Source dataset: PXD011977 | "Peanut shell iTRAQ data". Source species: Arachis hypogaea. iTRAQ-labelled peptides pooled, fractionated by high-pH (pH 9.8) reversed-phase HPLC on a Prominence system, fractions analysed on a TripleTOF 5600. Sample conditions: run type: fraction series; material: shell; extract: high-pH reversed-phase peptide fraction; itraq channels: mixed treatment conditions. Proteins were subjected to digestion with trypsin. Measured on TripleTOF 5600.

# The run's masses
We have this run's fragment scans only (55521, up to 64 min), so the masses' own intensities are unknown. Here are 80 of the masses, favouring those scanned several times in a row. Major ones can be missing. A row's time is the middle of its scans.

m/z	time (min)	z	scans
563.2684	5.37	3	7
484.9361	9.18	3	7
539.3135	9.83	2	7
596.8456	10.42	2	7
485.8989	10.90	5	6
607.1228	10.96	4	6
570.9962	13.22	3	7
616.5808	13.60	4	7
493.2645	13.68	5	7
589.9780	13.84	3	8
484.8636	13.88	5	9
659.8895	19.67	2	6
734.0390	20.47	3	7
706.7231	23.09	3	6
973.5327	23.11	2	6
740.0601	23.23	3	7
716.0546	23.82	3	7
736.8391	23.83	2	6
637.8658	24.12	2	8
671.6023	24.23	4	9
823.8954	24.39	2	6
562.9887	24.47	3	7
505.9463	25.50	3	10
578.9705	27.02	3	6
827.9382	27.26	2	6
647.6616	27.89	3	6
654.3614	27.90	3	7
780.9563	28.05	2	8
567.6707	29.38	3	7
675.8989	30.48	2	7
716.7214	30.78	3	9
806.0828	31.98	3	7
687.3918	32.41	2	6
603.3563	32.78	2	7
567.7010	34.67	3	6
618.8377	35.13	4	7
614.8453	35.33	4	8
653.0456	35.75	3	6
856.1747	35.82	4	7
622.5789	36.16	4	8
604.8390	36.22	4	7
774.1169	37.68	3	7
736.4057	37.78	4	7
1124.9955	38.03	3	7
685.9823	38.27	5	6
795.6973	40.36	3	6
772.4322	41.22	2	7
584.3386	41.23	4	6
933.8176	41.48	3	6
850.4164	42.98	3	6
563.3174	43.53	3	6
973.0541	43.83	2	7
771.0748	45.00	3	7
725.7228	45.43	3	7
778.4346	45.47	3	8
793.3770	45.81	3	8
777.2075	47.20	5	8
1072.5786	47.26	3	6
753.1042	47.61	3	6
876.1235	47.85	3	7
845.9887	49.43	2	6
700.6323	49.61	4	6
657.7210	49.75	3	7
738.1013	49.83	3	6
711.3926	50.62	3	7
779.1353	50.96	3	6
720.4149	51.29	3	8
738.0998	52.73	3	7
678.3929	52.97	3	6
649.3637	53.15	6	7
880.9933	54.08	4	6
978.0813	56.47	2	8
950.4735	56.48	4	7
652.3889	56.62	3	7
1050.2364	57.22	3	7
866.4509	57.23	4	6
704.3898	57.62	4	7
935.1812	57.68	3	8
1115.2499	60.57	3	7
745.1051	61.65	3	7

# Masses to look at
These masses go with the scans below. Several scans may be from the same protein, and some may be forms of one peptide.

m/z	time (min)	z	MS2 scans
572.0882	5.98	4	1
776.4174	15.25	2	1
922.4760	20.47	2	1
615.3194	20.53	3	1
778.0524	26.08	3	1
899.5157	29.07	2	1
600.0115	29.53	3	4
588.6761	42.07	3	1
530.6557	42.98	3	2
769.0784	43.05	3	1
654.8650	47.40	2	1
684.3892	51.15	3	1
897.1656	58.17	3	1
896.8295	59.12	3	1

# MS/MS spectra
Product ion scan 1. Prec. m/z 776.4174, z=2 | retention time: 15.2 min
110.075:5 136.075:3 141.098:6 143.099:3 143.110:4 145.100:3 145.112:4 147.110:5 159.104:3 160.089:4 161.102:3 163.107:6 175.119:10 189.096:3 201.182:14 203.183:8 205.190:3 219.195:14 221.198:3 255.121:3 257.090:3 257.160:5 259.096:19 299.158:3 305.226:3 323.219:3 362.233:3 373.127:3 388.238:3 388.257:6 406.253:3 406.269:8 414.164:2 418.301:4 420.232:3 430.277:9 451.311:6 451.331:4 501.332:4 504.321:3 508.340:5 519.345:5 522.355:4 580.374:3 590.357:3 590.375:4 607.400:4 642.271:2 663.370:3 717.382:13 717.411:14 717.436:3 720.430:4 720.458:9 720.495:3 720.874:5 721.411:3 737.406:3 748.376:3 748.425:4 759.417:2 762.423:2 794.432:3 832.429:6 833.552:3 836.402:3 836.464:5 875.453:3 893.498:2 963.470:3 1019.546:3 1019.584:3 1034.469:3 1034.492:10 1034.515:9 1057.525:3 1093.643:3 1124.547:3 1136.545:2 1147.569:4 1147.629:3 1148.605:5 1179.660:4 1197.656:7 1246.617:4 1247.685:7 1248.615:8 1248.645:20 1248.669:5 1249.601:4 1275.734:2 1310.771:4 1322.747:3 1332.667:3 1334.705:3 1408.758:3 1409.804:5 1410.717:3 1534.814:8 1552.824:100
Labelled peaks: nothing assigned
Peptide candidates: no reliable match

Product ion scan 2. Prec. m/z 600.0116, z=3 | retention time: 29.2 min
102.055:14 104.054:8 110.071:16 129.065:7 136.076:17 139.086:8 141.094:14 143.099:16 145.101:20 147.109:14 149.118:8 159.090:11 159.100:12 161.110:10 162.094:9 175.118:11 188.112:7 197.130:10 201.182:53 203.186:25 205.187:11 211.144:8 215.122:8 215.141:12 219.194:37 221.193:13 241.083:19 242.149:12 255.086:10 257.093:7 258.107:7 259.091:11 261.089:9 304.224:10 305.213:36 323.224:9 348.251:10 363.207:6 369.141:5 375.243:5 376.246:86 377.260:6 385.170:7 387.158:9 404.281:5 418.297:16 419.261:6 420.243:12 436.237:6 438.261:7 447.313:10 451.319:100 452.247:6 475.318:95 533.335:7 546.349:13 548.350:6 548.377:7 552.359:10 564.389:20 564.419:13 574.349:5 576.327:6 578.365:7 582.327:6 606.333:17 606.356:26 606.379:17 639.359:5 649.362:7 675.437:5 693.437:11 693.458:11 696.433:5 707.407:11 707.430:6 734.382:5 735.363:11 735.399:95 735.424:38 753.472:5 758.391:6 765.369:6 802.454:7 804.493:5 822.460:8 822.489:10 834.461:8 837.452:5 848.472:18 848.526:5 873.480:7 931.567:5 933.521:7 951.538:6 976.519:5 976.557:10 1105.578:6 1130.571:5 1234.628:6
Labelled peaks:
- y(1) +K[iTRAQ8plex], 451.319
- y(3) +EL, 693.437
- y(4) +E, 822.489
- b(1) +[iTRAQ8plex]-A, 376.246
- b(2) +V, 475.318
- b(3) +M, 606.356
- b(4) +E, 735.399
- b(5) +I, 848.472
- b(6) +Q, 976.557
- b(7) +E, 1105.578
- b(8) +E, 1234.628
- y(3)-H2O, 675.437
- y(5)-NH3, 933.521
- a(1), 348.251
- a(3), 578.365
- a(4), 707.407
- imm. E, 102.055
- imm. M, 104.054
- tag ion, 305.213
Peptide candidates:
1. [iTRAQ8plex]-AVMEIQEELK[iTRAQ8plex]	99%
From: Stress-response A/B barrel domain-containing protein (Ahy_A01g001695, A0A445EPD0)

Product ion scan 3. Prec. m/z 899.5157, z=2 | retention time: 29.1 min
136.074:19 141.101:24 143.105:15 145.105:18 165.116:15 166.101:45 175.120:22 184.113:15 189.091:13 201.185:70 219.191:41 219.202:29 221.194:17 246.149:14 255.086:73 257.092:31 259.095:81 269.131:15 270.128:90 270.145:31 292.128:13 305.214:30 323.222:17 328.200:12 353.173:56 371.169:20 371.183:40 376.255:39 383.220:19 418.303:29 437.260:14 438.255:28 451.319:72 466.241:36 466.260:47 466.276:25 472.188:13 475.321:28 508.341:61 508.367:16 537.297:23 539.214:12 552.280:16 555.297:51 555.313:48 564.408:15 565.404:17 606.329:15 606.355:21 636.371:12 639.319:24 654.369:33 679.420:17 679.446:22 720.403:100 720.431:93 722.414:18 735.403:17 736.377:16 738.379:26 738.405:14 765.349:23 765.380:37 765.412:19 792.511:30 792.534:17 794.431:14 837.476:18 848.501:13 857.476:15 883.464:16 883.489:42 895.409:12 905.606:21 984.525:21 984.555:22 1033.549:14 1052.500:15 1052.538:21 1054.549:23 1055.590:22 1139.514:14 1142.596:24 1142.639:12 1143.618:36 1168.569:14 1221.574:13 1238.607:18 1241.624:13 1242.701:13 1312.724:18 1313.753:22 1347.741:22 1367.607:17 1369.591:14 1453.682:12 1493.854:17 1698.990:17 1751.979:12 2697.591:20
Same neutral mass as scan 2, at another charge and at about the same time. Shared peaks include scan 2's b(1), b(2), b(3), b(4) and y(1).
Labelled peaks:
- y(1) +K[iTRAQ8plex], 451.319
- y(2) +L, 564.408
- b(1) +[iTRAQ8plex]-A, 376.255
- b(2) +V, 475.321
- b(3) +M, 606.355
- b(4) +E, 735.403
- b(5) +I, 848.501
- b(9), 1347.741
- tag ion, 305.214
Peptide candidates:
1. [iTRAQ8plex]-AVMEIQEELK[iTRAQ8plex]	90%
From: Stress-response A/B barrel domain-containing protein (Ahy_A01g001695, A0A445EPD0)

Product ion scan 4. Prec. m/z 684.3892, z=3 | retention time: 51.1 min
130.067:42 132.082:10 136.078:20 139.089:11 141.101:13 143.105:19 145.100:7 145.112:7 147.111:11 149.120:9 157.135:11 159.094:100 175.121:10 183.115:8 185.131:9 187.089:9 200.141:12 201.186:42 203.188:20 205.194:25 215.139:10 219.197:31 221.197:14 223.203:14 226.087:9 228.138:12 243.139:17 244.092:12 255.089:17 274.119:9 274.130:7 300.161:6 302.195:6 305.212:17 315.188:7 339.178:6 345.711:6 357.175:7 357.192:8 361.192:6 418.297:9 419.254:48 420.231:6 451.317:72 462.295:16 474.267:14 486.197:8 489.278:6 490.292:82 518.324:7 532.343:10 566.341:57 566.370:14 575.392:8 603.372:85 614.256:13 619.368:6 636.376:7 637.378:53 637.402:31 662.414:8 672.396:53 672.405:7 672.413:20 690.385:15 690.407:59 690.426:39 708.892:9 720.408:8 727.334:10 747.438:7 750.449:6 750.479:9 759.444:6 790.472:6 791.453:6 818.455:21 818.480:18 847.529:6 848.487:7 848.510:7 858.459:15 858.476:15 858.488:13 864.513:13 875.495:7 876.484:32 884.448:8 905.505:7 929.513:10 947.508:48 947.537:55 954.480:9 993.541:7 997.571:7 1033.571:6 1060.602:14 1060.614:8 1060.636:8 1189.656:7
Labelled peaks:
- y(1) +R, 175.121
- y(3) +AD, 361.192
- y(6) +FIV, 720.408
- y(7) +A, 791.453
- y(9) +EL, 1033.571
- b(1) +[iTRAQ8plex]-L, 418.297
- b(2) +N, 532.343
- b(3) +A, 603.372
- b(4) +S, 690.407
- b(5) +Q, 818.480
- b(6) +S, 905.505
- b(4)-H2O, 672.396
- a(3), 575.392
- a(4), 662.414
- a(5), 790.472
- tag ion, 305.212
Peptide candidates:
1. [iTRAQ8plex]-LNASQSLELAFIVADR	99%
From: Phospho-2-dehydro-3-deoxyheptonate aldolase (Ahy_B10g101915, A0A444X0M0)
Further peaks fit a co-eluting peptide: [iTRAQ8plex]-NALSWALENLADK[iTRAQ8plex], charge 3, m/z 685.06; its peaks: y(1) 451.317, b(2) 490.292, y(5) 864.513, b(6) 947.537, b(7) 1060.614, b(8) 1189.656

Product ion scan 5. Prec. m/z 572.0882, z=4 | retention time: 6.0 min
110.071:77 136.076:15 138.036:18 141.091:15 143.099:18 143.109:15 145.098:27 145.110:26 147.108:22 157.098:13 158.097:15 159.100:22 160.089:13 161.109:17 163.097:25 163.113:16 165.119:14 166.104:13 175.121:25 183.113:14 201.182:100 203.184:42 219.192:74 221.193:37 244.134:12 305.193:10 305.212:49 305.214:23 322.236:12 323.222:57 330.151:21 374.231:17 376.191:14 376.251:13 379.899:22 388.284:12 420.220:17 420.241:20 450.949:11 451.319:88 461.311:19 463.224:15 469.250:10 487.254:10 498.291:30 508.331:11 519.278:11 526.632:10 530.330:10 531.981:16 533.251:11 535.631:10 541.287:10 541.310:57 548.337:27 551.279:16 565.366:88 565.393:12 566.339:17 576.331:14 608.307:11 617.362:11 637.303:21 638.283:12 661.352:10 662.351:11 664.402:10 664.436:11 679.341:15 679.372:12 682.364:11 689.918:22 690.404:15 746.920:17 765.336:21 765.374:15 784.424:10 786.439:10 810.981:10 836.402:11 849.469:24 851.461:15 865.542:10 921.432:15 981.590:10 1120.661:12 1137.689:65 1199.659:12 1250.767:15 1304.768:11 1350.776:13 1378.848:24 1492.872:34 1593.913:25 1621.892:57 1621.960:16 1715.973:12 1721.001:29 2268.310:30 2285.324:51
Labelled peaks:
- y(1) +K[iTRAQ8plex], 451.319
- y(2) +N, 565.366
- y(3) +V, 664.436
- b(1) +[iTRAQ8plex]-R, 461.311
- b(4) +K[iTRAQ8plex]ED, 1137.689
- b(4)+++, 379.899
- b(5) +L, 1250.767
- b(6) +Q, 1378.848
- b(6)++, 689.918
- b(7) +N, 1492.872
- b(7)+++, 498.291
- b(8) +E, 1621.892
- b(8)+++, 541.310
- b(9) +V, 1721.001
- y(2)-NH3, 548.337
- b(4)-NH3, 1120.661
- b(5)-NH3++, 617.362
- a(8), 1593.913
- precursor, 2285.324
- tag ion, 305.214
Peptide candidates:
1. [iTRAQ8plex]-RK[iTRAQ8plex]EDLQNEVNK[iTRAQ8plex]	99%
From: RCK N-terminal domain-containing protein (Ahy_A08g037452, A0A445BQU0)

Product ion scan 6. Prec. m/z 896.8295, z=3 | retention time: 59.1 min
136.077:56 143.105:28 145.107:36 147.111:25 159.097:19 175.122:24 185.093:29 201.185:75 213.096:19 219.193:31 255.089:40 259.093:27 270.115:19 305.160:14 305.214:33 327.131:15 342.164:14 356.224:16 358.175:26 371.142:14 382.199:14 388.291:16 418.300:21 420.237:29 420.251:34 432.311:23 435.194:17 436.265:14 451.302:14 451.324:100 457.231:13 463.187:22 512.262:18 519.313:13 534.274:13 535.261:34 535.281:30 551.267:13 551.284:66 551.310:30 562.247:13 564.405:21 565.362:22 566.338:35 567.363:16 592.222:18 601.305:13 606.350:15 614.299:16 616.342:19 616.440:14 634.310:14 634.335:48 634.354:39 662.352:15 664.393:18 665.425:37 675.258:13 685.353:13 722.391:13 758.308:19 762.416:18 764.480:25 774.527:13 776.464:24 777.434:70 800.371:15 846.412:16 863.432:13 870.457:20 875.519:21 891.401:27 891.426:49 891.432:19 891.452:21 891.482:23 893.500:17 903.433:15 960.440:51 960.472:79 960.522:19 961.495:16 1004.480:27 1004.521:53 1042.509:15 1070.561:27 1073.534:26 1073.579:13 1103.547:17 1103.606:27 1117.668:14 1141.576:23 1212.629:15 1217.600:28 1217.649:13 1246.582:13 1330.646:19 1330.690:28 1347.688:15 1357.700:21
Labelled peaks:
- y(1) +K[iTRAQ8plex], 451.324
- y(2) +N, 565.362
- y(4) +PN, 776.464
- b(1) +[iTRAQ8plex]-M, 436.265
- b(2) +D, 551.284
- b(5) +PNE, 891.426
- b(6) +L, 1004.521
- b(8) +VN, 1217.600
- b(9) +L, 1330.690
- a(5), 863.432
- tag ion, 305.214
Peptide candidates:
1. [iTRAQ8plex]-MDPNELVNLIEILNPNNK[iTRAQ8plex]	90%
From: Phospho-2-dehydro-3-deoxyheptonate aldolase (Ahy_B10g101915, A0A444X0M0)

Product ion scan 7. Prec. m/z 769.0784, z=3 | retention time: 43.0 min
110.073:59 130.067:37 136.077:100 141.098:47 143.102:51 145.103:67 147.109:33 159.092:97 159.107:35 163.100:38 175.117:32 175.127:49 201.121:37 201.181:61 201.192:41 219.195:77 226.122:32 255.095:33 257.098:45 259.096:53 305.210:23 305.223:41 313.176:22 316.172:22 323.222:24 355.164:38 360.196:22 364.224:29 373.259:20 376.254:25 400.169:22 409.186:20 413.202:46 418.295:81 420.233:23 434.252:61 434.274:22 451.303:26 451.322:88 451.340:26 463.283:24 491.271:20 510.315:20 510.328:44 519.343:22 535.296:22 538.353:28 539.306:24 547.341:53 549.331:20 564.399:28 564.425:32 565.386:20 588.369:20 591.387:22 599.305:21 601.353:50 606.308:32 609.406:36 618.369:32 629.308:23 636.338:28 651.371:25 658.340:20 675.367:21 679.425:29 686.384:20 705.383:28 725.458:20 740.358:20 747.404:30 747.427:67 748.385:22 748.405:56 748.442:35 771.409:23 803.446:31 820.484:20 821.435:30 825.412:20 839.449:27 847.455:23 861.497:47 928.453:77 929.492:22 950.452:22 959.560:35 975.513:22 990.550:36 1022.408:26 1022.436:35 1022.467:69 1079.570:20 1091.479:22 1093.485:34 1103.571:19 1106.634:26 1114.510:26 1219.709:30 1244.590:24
Labelled peaks:
- y(1) +K[iTRAQ8plex], 451.322
- y(2) +I, 564.399
- b(1) +[iTRAQ8plex]-E, 434.252
- b(2) +L, 547.341
- b(3) +A, 618.369
- b(4) +E, 747.427
- b(7) +IEN, 1103.571
- y(10)-NH3++, 771.409
- a(2), 519.343
- imm. Y, 136.077
- tag ion, 305.210
Peptide candidates:
1. [iTRAQ8plex]-ELAEIENMENTYIK[iTRAQ8plex]	55%
2. none of these	45%
From: SPX domain-containing protein (Ahy_A06g030409, A0A445CW65), if the peptide is right

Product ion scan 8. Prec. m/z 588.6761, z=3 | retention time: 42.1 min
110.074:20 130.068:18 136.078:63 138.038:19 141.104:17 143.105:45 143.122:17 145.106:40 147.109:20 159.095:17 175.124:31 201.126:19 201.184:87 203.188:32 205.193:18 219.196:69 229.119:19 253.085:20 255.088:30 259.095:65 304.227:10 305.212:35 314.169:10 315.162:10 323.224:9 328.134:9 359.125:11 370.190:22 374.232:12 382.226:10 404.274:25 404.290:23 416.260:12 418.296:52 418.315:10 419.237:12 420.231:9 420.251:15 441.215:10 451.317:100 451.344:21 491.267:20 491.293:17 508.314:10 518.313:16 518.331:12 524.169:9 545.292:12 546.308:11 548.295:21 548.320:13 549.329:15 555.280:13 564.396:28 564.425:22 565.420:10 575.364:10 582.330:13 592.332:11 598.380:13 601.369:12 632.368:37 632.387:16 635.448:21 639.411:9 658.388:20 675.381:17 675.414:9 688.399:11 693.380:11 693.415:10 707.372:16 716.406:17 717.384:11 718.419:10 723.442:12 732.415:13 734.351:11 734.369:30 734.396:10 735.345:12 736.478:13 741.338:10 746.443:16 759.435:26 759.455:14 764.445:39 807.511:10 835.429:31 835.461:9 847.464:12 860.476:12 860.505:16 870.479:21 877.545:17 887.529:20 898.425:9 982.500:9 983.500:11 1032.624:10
Labelled peaks:
- y(3) +QIR, 416.260
- y(5) +LE, 658.388
- y(6) +T, 759.435
- b(1) +[iTRAQ8plex]-L, 418.296
- b(5), 764.445
- tag ion, 305.212
Peptide candidates:
1. [iTRAQ8plex]-LTSSALQTLEQIR	90%
From: SPX domain-containing protein (Ahy_A06g030409, A0A445CW65)

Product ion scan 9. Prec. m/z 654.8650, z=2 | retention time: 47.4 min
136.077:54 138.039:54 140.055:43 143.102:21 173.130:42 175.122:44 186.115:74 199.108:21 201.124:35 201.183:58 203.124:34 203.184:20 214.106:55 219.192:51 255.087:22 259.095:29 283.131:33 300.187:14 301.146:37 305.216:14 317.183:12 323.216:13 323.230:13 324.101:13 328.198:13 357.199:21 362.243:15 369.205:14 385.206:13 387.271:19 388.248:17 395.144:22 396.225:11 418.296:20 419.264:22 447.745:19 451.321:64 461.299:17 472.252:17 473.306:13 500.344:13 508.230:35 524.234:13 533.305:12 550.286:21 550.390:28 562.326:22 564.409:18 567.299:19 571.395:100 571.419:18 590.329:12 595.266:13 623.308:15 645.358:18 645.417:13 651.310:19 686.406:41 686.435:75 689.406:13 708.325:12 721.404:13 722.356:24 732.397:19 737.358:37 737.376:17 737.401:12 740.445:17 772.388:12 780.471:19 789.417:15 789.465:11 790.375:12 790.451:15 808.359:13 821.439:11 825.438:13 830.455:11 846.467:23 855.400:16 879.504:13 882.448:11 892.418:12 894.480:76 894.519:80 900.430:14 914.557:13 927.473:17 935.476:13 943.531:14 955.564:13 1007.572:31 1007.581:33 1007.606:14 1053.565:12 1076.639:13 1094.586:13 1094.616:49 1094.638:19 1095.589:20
Labelled peaks:
- y(1) +R, 175.122
- y(5), 623.308
- y(6) +N, 737.358
- b(2) +[iTRAQ8plex]-AP, 473.306
- b(4) +VN, 686.406
- imm. Y, 136.077
Peptide candidates:
1. [iTRAQ8plex]-APVNYEGVR	90%
From: phosphoglucomutase (alpha-D-glucose-1,6-bisphosphate-dependent) (DS421_19g665750, A0A6B9VAR4)

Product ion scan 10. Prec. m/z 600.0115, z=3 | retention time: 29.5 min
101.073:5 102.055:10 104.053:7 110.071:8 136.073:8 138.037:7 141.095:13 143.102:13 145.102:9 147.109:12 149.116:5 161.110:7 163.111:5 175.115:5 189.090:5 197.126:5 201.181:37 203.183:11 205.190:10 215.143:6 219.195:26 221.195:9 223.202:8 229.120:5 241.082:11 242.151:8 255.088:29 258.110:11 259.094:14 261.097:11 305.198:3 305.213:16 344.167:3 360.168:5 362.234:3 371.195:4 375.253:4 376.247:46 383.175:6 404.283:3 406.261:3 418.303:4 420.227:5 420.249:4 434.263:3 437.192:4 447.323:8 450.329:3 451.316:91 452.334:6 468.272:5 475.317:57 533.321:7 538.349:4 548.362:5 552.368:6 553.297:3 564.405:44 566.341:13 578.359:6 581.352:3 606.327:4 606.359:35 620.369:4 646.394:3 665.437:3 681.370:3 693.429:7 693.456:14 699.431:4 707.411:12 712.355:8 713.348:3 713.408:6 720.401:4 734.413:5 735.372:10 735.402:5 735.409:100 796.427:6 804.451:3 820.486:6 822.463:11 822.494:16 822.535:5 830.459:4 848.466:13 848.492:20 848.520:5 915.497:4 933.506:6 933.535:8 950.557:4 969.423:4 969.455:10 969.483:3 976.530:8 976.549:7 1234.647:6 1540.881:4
Same precursor as scan 2 and at about the same time. The peaks in common include that scan's b(2), b(3), b(4), b(5), b(6), b(8), y(1) and y(4).
Labelled peaks:
- y(1) +K[iTRAQ8plex], 451.316
- y(2) +L, 564.405
- y(3) +E, 693.456
- y(4) +E, 822.494
- y(5) +Q, 950.557
- b(1) +[iTRAQ8plex]-A, 376.247
- b(2) +V, 475.317
- b(3) +M, 606.359
- b(4) +E, 735.402
- b(5) +I, 848.492
- b(6) +Q, 976.549
- b(8) +EE, 1234.647
- y(5)-NH3, 933.506
- b(5)-H2O, 830.459
- a(2), 447.323
- a(3), 578.359
- a(4), 707.411
- int. EIQ, 371.195
- imm. Q, 101.073
- imm. E, 102.055
- imm. M, 104.053
- tag ion, 305.213
Peptide candidates:
1. [iTRAQ8plex]-AVMEIQEELK[iTRAQ8plex]	99%
From: Stress-response A/B barrel domain-containing protein (Ahy_A01g001695, A0A445EPD0)

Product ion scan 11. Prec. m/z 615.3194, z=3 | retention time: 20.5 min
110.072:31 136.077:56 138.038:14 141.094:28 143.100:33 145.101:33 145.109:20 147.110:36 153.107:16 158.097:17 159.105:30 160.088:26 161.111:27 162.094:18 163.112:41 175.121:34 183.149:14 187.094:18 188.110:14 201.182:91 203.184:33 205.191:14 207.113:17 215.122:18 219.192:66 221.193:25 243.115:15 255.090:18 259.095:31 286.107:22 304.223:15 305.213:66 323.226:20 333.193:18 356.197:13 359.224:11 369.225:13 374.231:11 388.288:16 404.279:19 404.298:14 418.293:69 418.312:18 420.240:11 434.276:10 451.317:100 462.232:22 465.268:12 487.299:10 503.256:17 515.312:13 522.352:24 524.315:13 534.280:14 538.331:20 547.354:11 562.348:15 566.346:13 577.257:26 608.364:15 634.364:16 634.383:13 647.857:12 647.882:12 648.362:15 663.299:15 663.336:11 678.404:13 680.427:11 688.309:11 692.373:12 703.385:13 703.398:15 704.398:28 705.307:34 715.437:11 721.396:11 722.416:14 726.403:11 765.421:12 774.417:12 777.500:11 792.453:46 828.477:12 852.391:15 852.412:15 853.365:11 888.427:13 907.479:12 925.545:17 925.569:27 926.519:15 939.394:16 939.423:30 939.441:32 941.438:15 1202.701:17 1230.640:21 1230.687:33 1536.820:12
Labelled peaks:
- y(1) +R, 175.121
- y(3) +AS, 333.193
- y(4) +E, 462.232
- y(5) +D, 577.257
- y(6) +Q, 705.307
- y(7) +F, 852.391
- y(8) +S, 939.423
- b(1) +[iTRAQ8plex]-I, 418.293
- b(3) +SE, 634.364
- b(4) +S, 721.396
- b(5) +A, 792.453
- b(4)-H2O, 703.398
- b(5)-H2O, 774.417
- tag ion, 305.213
Peptide candidates:
1. [iTRAQ8plex]-ISESAISFQDEASR	99%
From: RCK N-terminal domain-containing protein (Ahy_A08g037452, A0A445BQU0)

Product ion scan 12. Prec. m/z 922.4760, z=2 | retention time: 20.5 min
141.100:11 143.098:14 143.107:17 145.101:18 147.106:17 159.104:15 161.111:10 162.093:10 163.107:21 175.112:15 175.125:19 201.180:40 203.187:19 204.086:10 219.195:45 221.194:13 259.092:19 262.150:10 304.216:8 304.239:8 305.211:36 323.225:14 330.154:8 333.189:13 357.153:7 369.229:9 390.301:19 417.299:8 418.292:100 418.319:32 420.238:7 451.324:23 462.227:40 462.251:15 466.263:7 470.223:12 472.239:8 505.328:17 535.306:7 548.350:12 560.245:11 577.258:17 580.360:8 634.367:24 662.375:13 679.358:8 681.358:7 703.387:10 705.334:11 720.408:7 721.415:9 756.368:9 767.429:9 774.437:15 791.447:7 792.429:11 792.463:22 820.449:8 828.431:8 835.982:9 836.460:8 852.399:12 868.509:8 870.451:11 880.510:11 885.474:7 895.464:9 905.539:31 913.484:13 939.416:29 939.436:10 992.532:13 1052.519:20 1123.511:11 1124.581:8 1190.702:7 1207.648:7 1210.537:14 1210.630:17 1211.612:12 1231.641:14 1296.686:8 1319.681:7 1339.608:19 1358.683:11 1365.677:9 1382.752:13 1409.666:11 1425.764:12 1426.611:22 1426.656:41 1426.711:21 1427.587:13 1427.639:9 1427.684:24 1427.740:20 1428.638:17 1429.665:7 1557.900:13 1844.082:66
Same neutral mass as scan 11, in a different charge state and at about the same time. Shared peaks include that scan's b(1), b(3), y(3), y(4), y(5), y(7) and y(8).
Labelled peaks:
- y(2) +SR, 262.150
- y(3) +A, 333.189
- y(4) +E, 462.227
- y(5) +D, 577.258
- y(7) +FQ, 852.399
- y(8) +S, 939.416
- y(9) +I, 1052.519
- y(12) +ESA, 1339.608
- y(13) +S, 1426.656
- b(1) +[iTRAQ8plex]-I, 418.292
- b(2) +S, 505.328
- b(3) +E, 634.367
- b(4) +S, 721.415
- b(5) +A, 792.429
- b(6) +I, 905.539
- b(4)-H2O, 703.387
- b(5)-H2O, 774.437
- b(10)-NH3, 1365.677
- a(1), 390.301
- tag ion, 305.211
Peptide candidates:
1. [iTRAQ8plex]-ISESAISFQDEASR	99%
From: RCK N-terminal domain-containing protein (Ahy_A08g037452, A0A445BQU0)

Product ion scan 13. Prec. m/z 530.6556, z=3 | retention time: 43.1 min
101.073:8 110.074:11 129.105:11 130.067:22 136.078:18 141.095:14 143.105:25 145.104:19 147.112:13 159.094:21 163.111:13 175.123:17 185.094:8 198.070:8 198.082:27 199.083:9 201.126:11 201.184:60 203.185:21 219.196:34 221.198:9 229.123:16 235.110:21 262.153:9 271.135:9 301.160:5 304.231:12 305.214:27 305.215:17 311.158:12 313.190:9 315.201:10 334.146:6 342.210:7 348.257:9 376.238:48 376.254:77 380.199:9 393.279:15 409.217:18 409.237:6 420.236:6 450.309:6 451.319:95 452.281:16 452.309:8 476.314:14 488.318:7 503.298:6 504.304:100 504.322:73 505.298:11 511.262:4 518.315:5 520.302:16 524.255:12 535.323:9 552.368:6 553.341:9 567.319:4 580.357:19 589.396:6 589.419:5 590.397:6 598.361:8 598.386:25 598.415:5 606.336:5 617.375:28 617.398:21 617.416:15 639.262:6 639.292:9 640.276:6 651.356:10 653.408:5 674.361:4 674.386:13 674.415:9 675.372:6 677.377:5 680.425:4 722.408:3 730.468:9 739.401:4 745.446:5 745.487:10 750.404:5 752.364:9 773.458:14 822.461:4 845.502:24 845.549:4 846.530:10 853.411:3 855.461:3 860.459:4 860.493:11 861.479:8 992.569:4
Labelled peaks:
- y(1) +K[iTRAQ8plex], 451.319
- y(2) +F, 598.386
- y(3) +F, 745.446
- y(4) +D, 860.493
- b(1) +[iTRAQ8plex]-A, 376.254
- b(2) +Q, 504.304
- b(3) +I, 617.398
- b(4) +I, 730.468
- b(5) +D, 845.502
- b(6) +F, 992.569
- y(6)-NH3++, 535.323
- a(1), 348.257
- a(2), 476.314
- a(3), 589.396
- tag ion, 305.214
Peptide candidates:
1. [iTRAQ8plex]-AQIIDFFK[iTRAQ8plex]	99%
From: non-specific serine/threonine protein kinase (Ahy_B10g100373, A0A444WWB9)

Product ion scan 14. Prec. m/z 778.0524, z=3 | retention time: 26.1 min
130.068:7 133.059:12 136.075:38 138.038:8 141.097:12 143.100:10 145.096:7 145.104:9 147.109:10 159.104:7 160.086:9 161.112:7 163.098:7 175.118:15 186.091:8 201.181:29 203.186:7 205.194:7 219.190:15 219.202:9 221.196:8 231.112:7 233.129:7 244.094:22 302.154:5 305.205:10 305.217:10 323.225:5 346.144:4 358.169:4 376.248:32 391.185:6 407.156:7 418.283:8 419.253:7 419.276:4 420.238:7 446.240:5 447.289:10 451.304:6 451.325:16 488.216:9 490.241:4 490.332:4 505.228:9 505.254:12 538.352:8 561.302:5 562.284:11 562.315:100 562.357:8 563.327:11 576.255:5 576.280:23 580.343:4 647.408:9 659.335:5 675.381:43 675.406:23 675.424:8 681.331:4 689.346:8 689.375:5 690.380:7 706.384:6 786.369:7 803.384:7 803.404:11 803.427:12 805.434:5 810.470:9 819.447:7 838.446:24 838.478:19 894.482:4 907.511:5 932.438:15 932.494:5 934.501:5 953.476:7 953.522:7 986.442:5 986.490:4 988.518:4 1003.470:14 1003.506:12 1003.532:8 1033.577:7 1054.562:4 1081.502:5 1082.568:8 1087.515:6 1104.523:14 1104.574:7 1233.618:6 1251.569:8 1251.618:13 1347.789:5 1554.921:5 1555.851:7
Labelled peaks:
- y(1) +R, 175.118
- y(4) +NSE, 505.228
- y(5) +A, 576.280
- y(6) +L, 689.346
- y(7) +N, 803.404
- y(8) +E, 932.438
- y(9) +A, 1003.470
- y(10) +T, 1104.523
- y(11) +F, 1251.618
- b(1) +[iTRAQ8plex]-A, 376.248
- b(2) +A, 447.289
- b(3) +D, 562.315
- b(4) +I, 675.406
- b(5) +Y, 838.446
- b(6) +N[Deamidated], 953.476
- y(4)-NH3, 488.216
- y(7)-NH3, 786.369
- y(9)-NH3, 986.442
- y(10)-NH3, 1087.515
- y(12)-H2O++, 681.331
- int. YN[Deamidated]Q, 407.156
- imm. Y, 136.075
Peptide candidates:
1. [iTRAQ8plex]-AADIYN[Deamidated]QFTAENLANSER	95%
From: phosphoglucomutase (alpha-D-glucose-1,6-bisphosphate-dependent) (DS421_19g665750, A0A6B9VAR4)

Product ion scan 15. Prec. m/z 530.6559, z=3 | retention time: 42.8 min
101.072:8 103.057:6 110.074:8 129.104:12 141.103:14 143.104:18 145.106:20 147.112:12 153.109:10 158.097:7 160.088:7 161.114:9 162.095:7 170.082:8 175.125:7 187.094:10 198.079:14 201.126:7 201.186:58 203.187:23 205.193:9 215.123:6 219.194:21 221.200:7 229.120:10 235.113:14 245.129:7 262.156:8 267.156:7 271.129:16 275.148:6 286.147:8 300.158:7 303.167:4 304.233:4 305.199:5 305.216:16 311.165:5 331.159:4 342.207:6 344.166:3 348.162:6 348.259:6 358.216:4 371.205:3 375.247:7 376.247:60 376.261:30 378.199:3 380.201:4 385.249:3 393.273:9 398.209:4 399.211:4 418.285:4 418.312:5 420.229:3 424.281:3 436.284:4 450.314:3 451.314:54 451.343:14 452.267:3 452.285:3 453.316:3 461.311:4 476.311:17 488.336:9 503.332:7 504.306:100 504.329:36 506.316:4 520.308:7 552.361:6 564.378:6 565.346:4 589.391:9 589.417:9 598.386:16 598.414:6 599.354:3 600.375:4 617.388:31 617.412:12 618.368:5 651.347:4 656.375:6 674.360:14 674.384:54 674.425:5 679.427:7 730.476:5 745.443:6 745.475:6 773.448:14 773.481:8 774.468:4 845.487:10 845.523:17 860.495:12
Same precursor as scan 13 and at about the same time. Recurring here: scan 13's b(2), b(3), b(4), b(5), y(1), y(2), y(3) and y(4).
Labelled peaks:
- y(1) +K[iTRAQ8plex], 451.314
- y(2) +F, 598.386
- y(3) +F, 745.443
- y(4) +D, 860.495
- b(1) +[iTRAQ8plex]-A, 376.247
- b(2) +Q, 504.306
- b(3) +I, 617.388
- b(4) +I, 730.476
- b(5) +D, 845.487
- y(7)-NH3++, 599.354
- b(3)-NH3, 600.375
- a(1), 348.259
- a(2), 476.311
- a(3), 589.391
Peptide candidates:
1. [iTRAQ8plex]-AQIIDFFK[iTRAQ8plex]	99%
From: non-specific serine/threonine protein kinase (Ahy_B10g100373, A0A444WWB9)

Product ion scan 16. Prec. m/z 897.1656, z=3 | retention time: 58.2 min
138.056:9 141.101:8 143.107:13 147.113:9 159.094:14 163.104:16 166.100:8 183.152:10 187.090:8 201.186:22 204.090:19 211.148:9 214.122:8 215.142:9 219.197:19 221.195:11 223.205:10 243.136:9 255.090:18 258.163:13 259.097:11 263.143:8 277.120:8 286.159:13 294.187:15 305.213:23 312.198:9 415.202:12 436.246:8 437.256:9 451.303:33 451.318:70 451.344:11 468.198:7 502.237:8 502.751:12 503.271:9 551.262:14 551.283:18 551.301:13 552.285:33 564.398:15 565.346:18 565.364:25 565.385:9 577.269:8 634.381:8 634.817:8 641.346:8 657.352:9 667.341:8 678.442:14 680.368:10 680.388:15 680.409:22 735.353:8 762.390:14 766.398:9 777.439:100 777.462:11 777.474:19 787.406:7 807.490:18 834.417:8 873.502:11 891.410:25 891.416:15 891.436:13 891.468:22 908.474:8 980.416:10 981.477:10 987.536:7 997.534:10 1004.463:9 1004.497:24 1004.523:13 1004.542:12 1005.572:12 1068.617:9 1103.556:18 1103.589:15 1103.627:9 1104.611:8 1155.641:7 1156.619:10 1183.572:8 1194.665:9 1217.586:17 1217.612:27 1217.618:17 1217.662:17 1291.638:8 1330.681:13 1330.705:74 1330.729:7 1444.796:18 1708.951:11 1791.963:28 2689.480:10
Relative to scan 6, the neutral mass is about 1.01 Da heavier. Shared peaks include that scan's b(2), b(5), b(8), b(9), y(1) and y(2).
Labelled peaks:
- y(1) +K[iTRAQ8plex], 451.318
- y(2) +N, 565.364
- y(3) +N[Deamidated], 680.388
- y(4) +P, 777.439
- y(5) +N, 891.468
- b(1) +[iTRAQ8plex]-M, 436.246
- b(2) +D, 551.283
- b(4) +PN, 762.390
- b(5) +E, 891.416
- b(6) +L, 1004.497
- b(7) +V, 1103.556
- b(8) +N, 1217.612
- b(9) +L, 1330.705
- y(6)-NH3, 987.536
- precursor, 2689.480
- int. PNELVN, 667.341
- tag ion, 305.213
Peptide candidates:
1. [iTRAQ8plex]-MDPNELVNLIEILNPN[Deamidated]NK[iTRAQ8plex]	90%
2. [iTRAQ8plex]-MDPNELVNLIEILNPNN[Deamidated]K[iTRAQ8plex]	5%
Localization is not certain.
From: Phospho-2-dehydro-3-deoxyheptonate aldolase (Ahy_B10g101915, A0A444X0M0)

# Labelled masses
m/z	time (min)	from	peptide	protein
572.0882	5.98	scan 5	[iTRAQ8plex]-RK[iTRAQ8plex]EDLQNEVNK[iTRAQ8plex]	RCK N-terminal domain-containing protein (A0A445BQU0)
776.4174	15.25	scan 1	unlabelled	-
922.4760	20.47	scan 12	[iTRAQ8plex]-ISESAISFQDEASR	RCK N-terminal domain-containing protein (A0A445BQU0)
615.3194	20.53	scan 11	[iTRAQ8plex]-ISESAISFQDEASR	RCK N-terminal domain-containing protein (A0A445BQU0)
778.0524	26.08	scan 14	[iTRAQ8plex]-AADIYN[Deamidated]QFTAENLANSER	phosphoglucomutase (alpha-D-glucose-1,6-bisphosphate-dependent) (A0A6B9VAR4)
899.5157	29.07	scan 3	[iTRAQ8plex]-AVMEIQEELK[iTRAQ8plex]	Stress-response A/B barrel domain-containing protein (A0A445EPD0)
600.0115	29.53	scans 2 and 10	[iTRAQ8plex]-AVMEIQEELK[iTRAQ8plex]	Stress-response A/B barrel domain-containing protein (A0A445EPD0)
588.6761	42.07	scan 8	[iTRAQ8plex]-LTSSALQTLEQIR	SPX domain-containing protein (A0A445CW65)
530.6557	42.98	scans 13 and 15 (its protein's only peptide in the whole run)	[iTRAQ8plex]-AQIIDFFK[iTRAQ8plex]	non-specific serine/threonine protein kinase (A0A444WWB9) (rests on one peptide)
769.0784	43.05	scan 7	[iTRAQ8plex]-ELAEIENMENTYIK[iTRAQ8plex] (uncertain)	SPX domain-containing protein (A0A445CW65), if the peptide is right
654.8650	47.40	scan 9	[iTRAQ8plex]-APVNYEGVR	phosphoglucomutase (alpha-D-glucose-1,6-bisphosphate-dependent) (A0A6B9VAR4)
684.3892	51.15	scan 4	[iTRAQ8plex]-LNASQSLELAFIVADR	Phospho-2-dehydro-3-deoxyheptonate aldolase (A0A444X0M0)
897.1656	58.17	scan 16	[iTRAQ8plex]-MDPNELVNLIEILNPN[Deamidated]NK[iTRAQ8plex] (site uncertain)	Phospho-2-dehydro-3-deoxyheptonate aldolase (A0A444X0M0)
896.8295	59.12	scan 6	[iTRAQ8plex]-MDPNELVNLIEILNPNNK[iTRAQ8plex]	Phospho-2-dehydro-3-deoxyheptonate aldolase (A0A444X0M0)

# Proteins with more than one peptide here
- Scans 4, 6 and 16: 2 peptides of Phospho-2-dehydro-3-deoxyheptonate aldolase (Ahy_B10g101915, A0A444X0M0). These scans cover residues 366-383 and 499-514 of its 531 residues.
- Scans 5, 11 and 12: 2 peptides of RCK N-terminal domain-containing protein (Ahy_A08g037452, A0A445BQU0). These scans cover residues 216-229 and 333-343 of its 1241 residues.
- Scans 9 and 14: 2 peptides of phosphoglucomutase (alpha-D-glucose-1,6-bisphosphate-dependent) (DS421_19g665750, A0A6B9VAR4). These scans cover residues 243-260 and 554-562 of its 623 residues.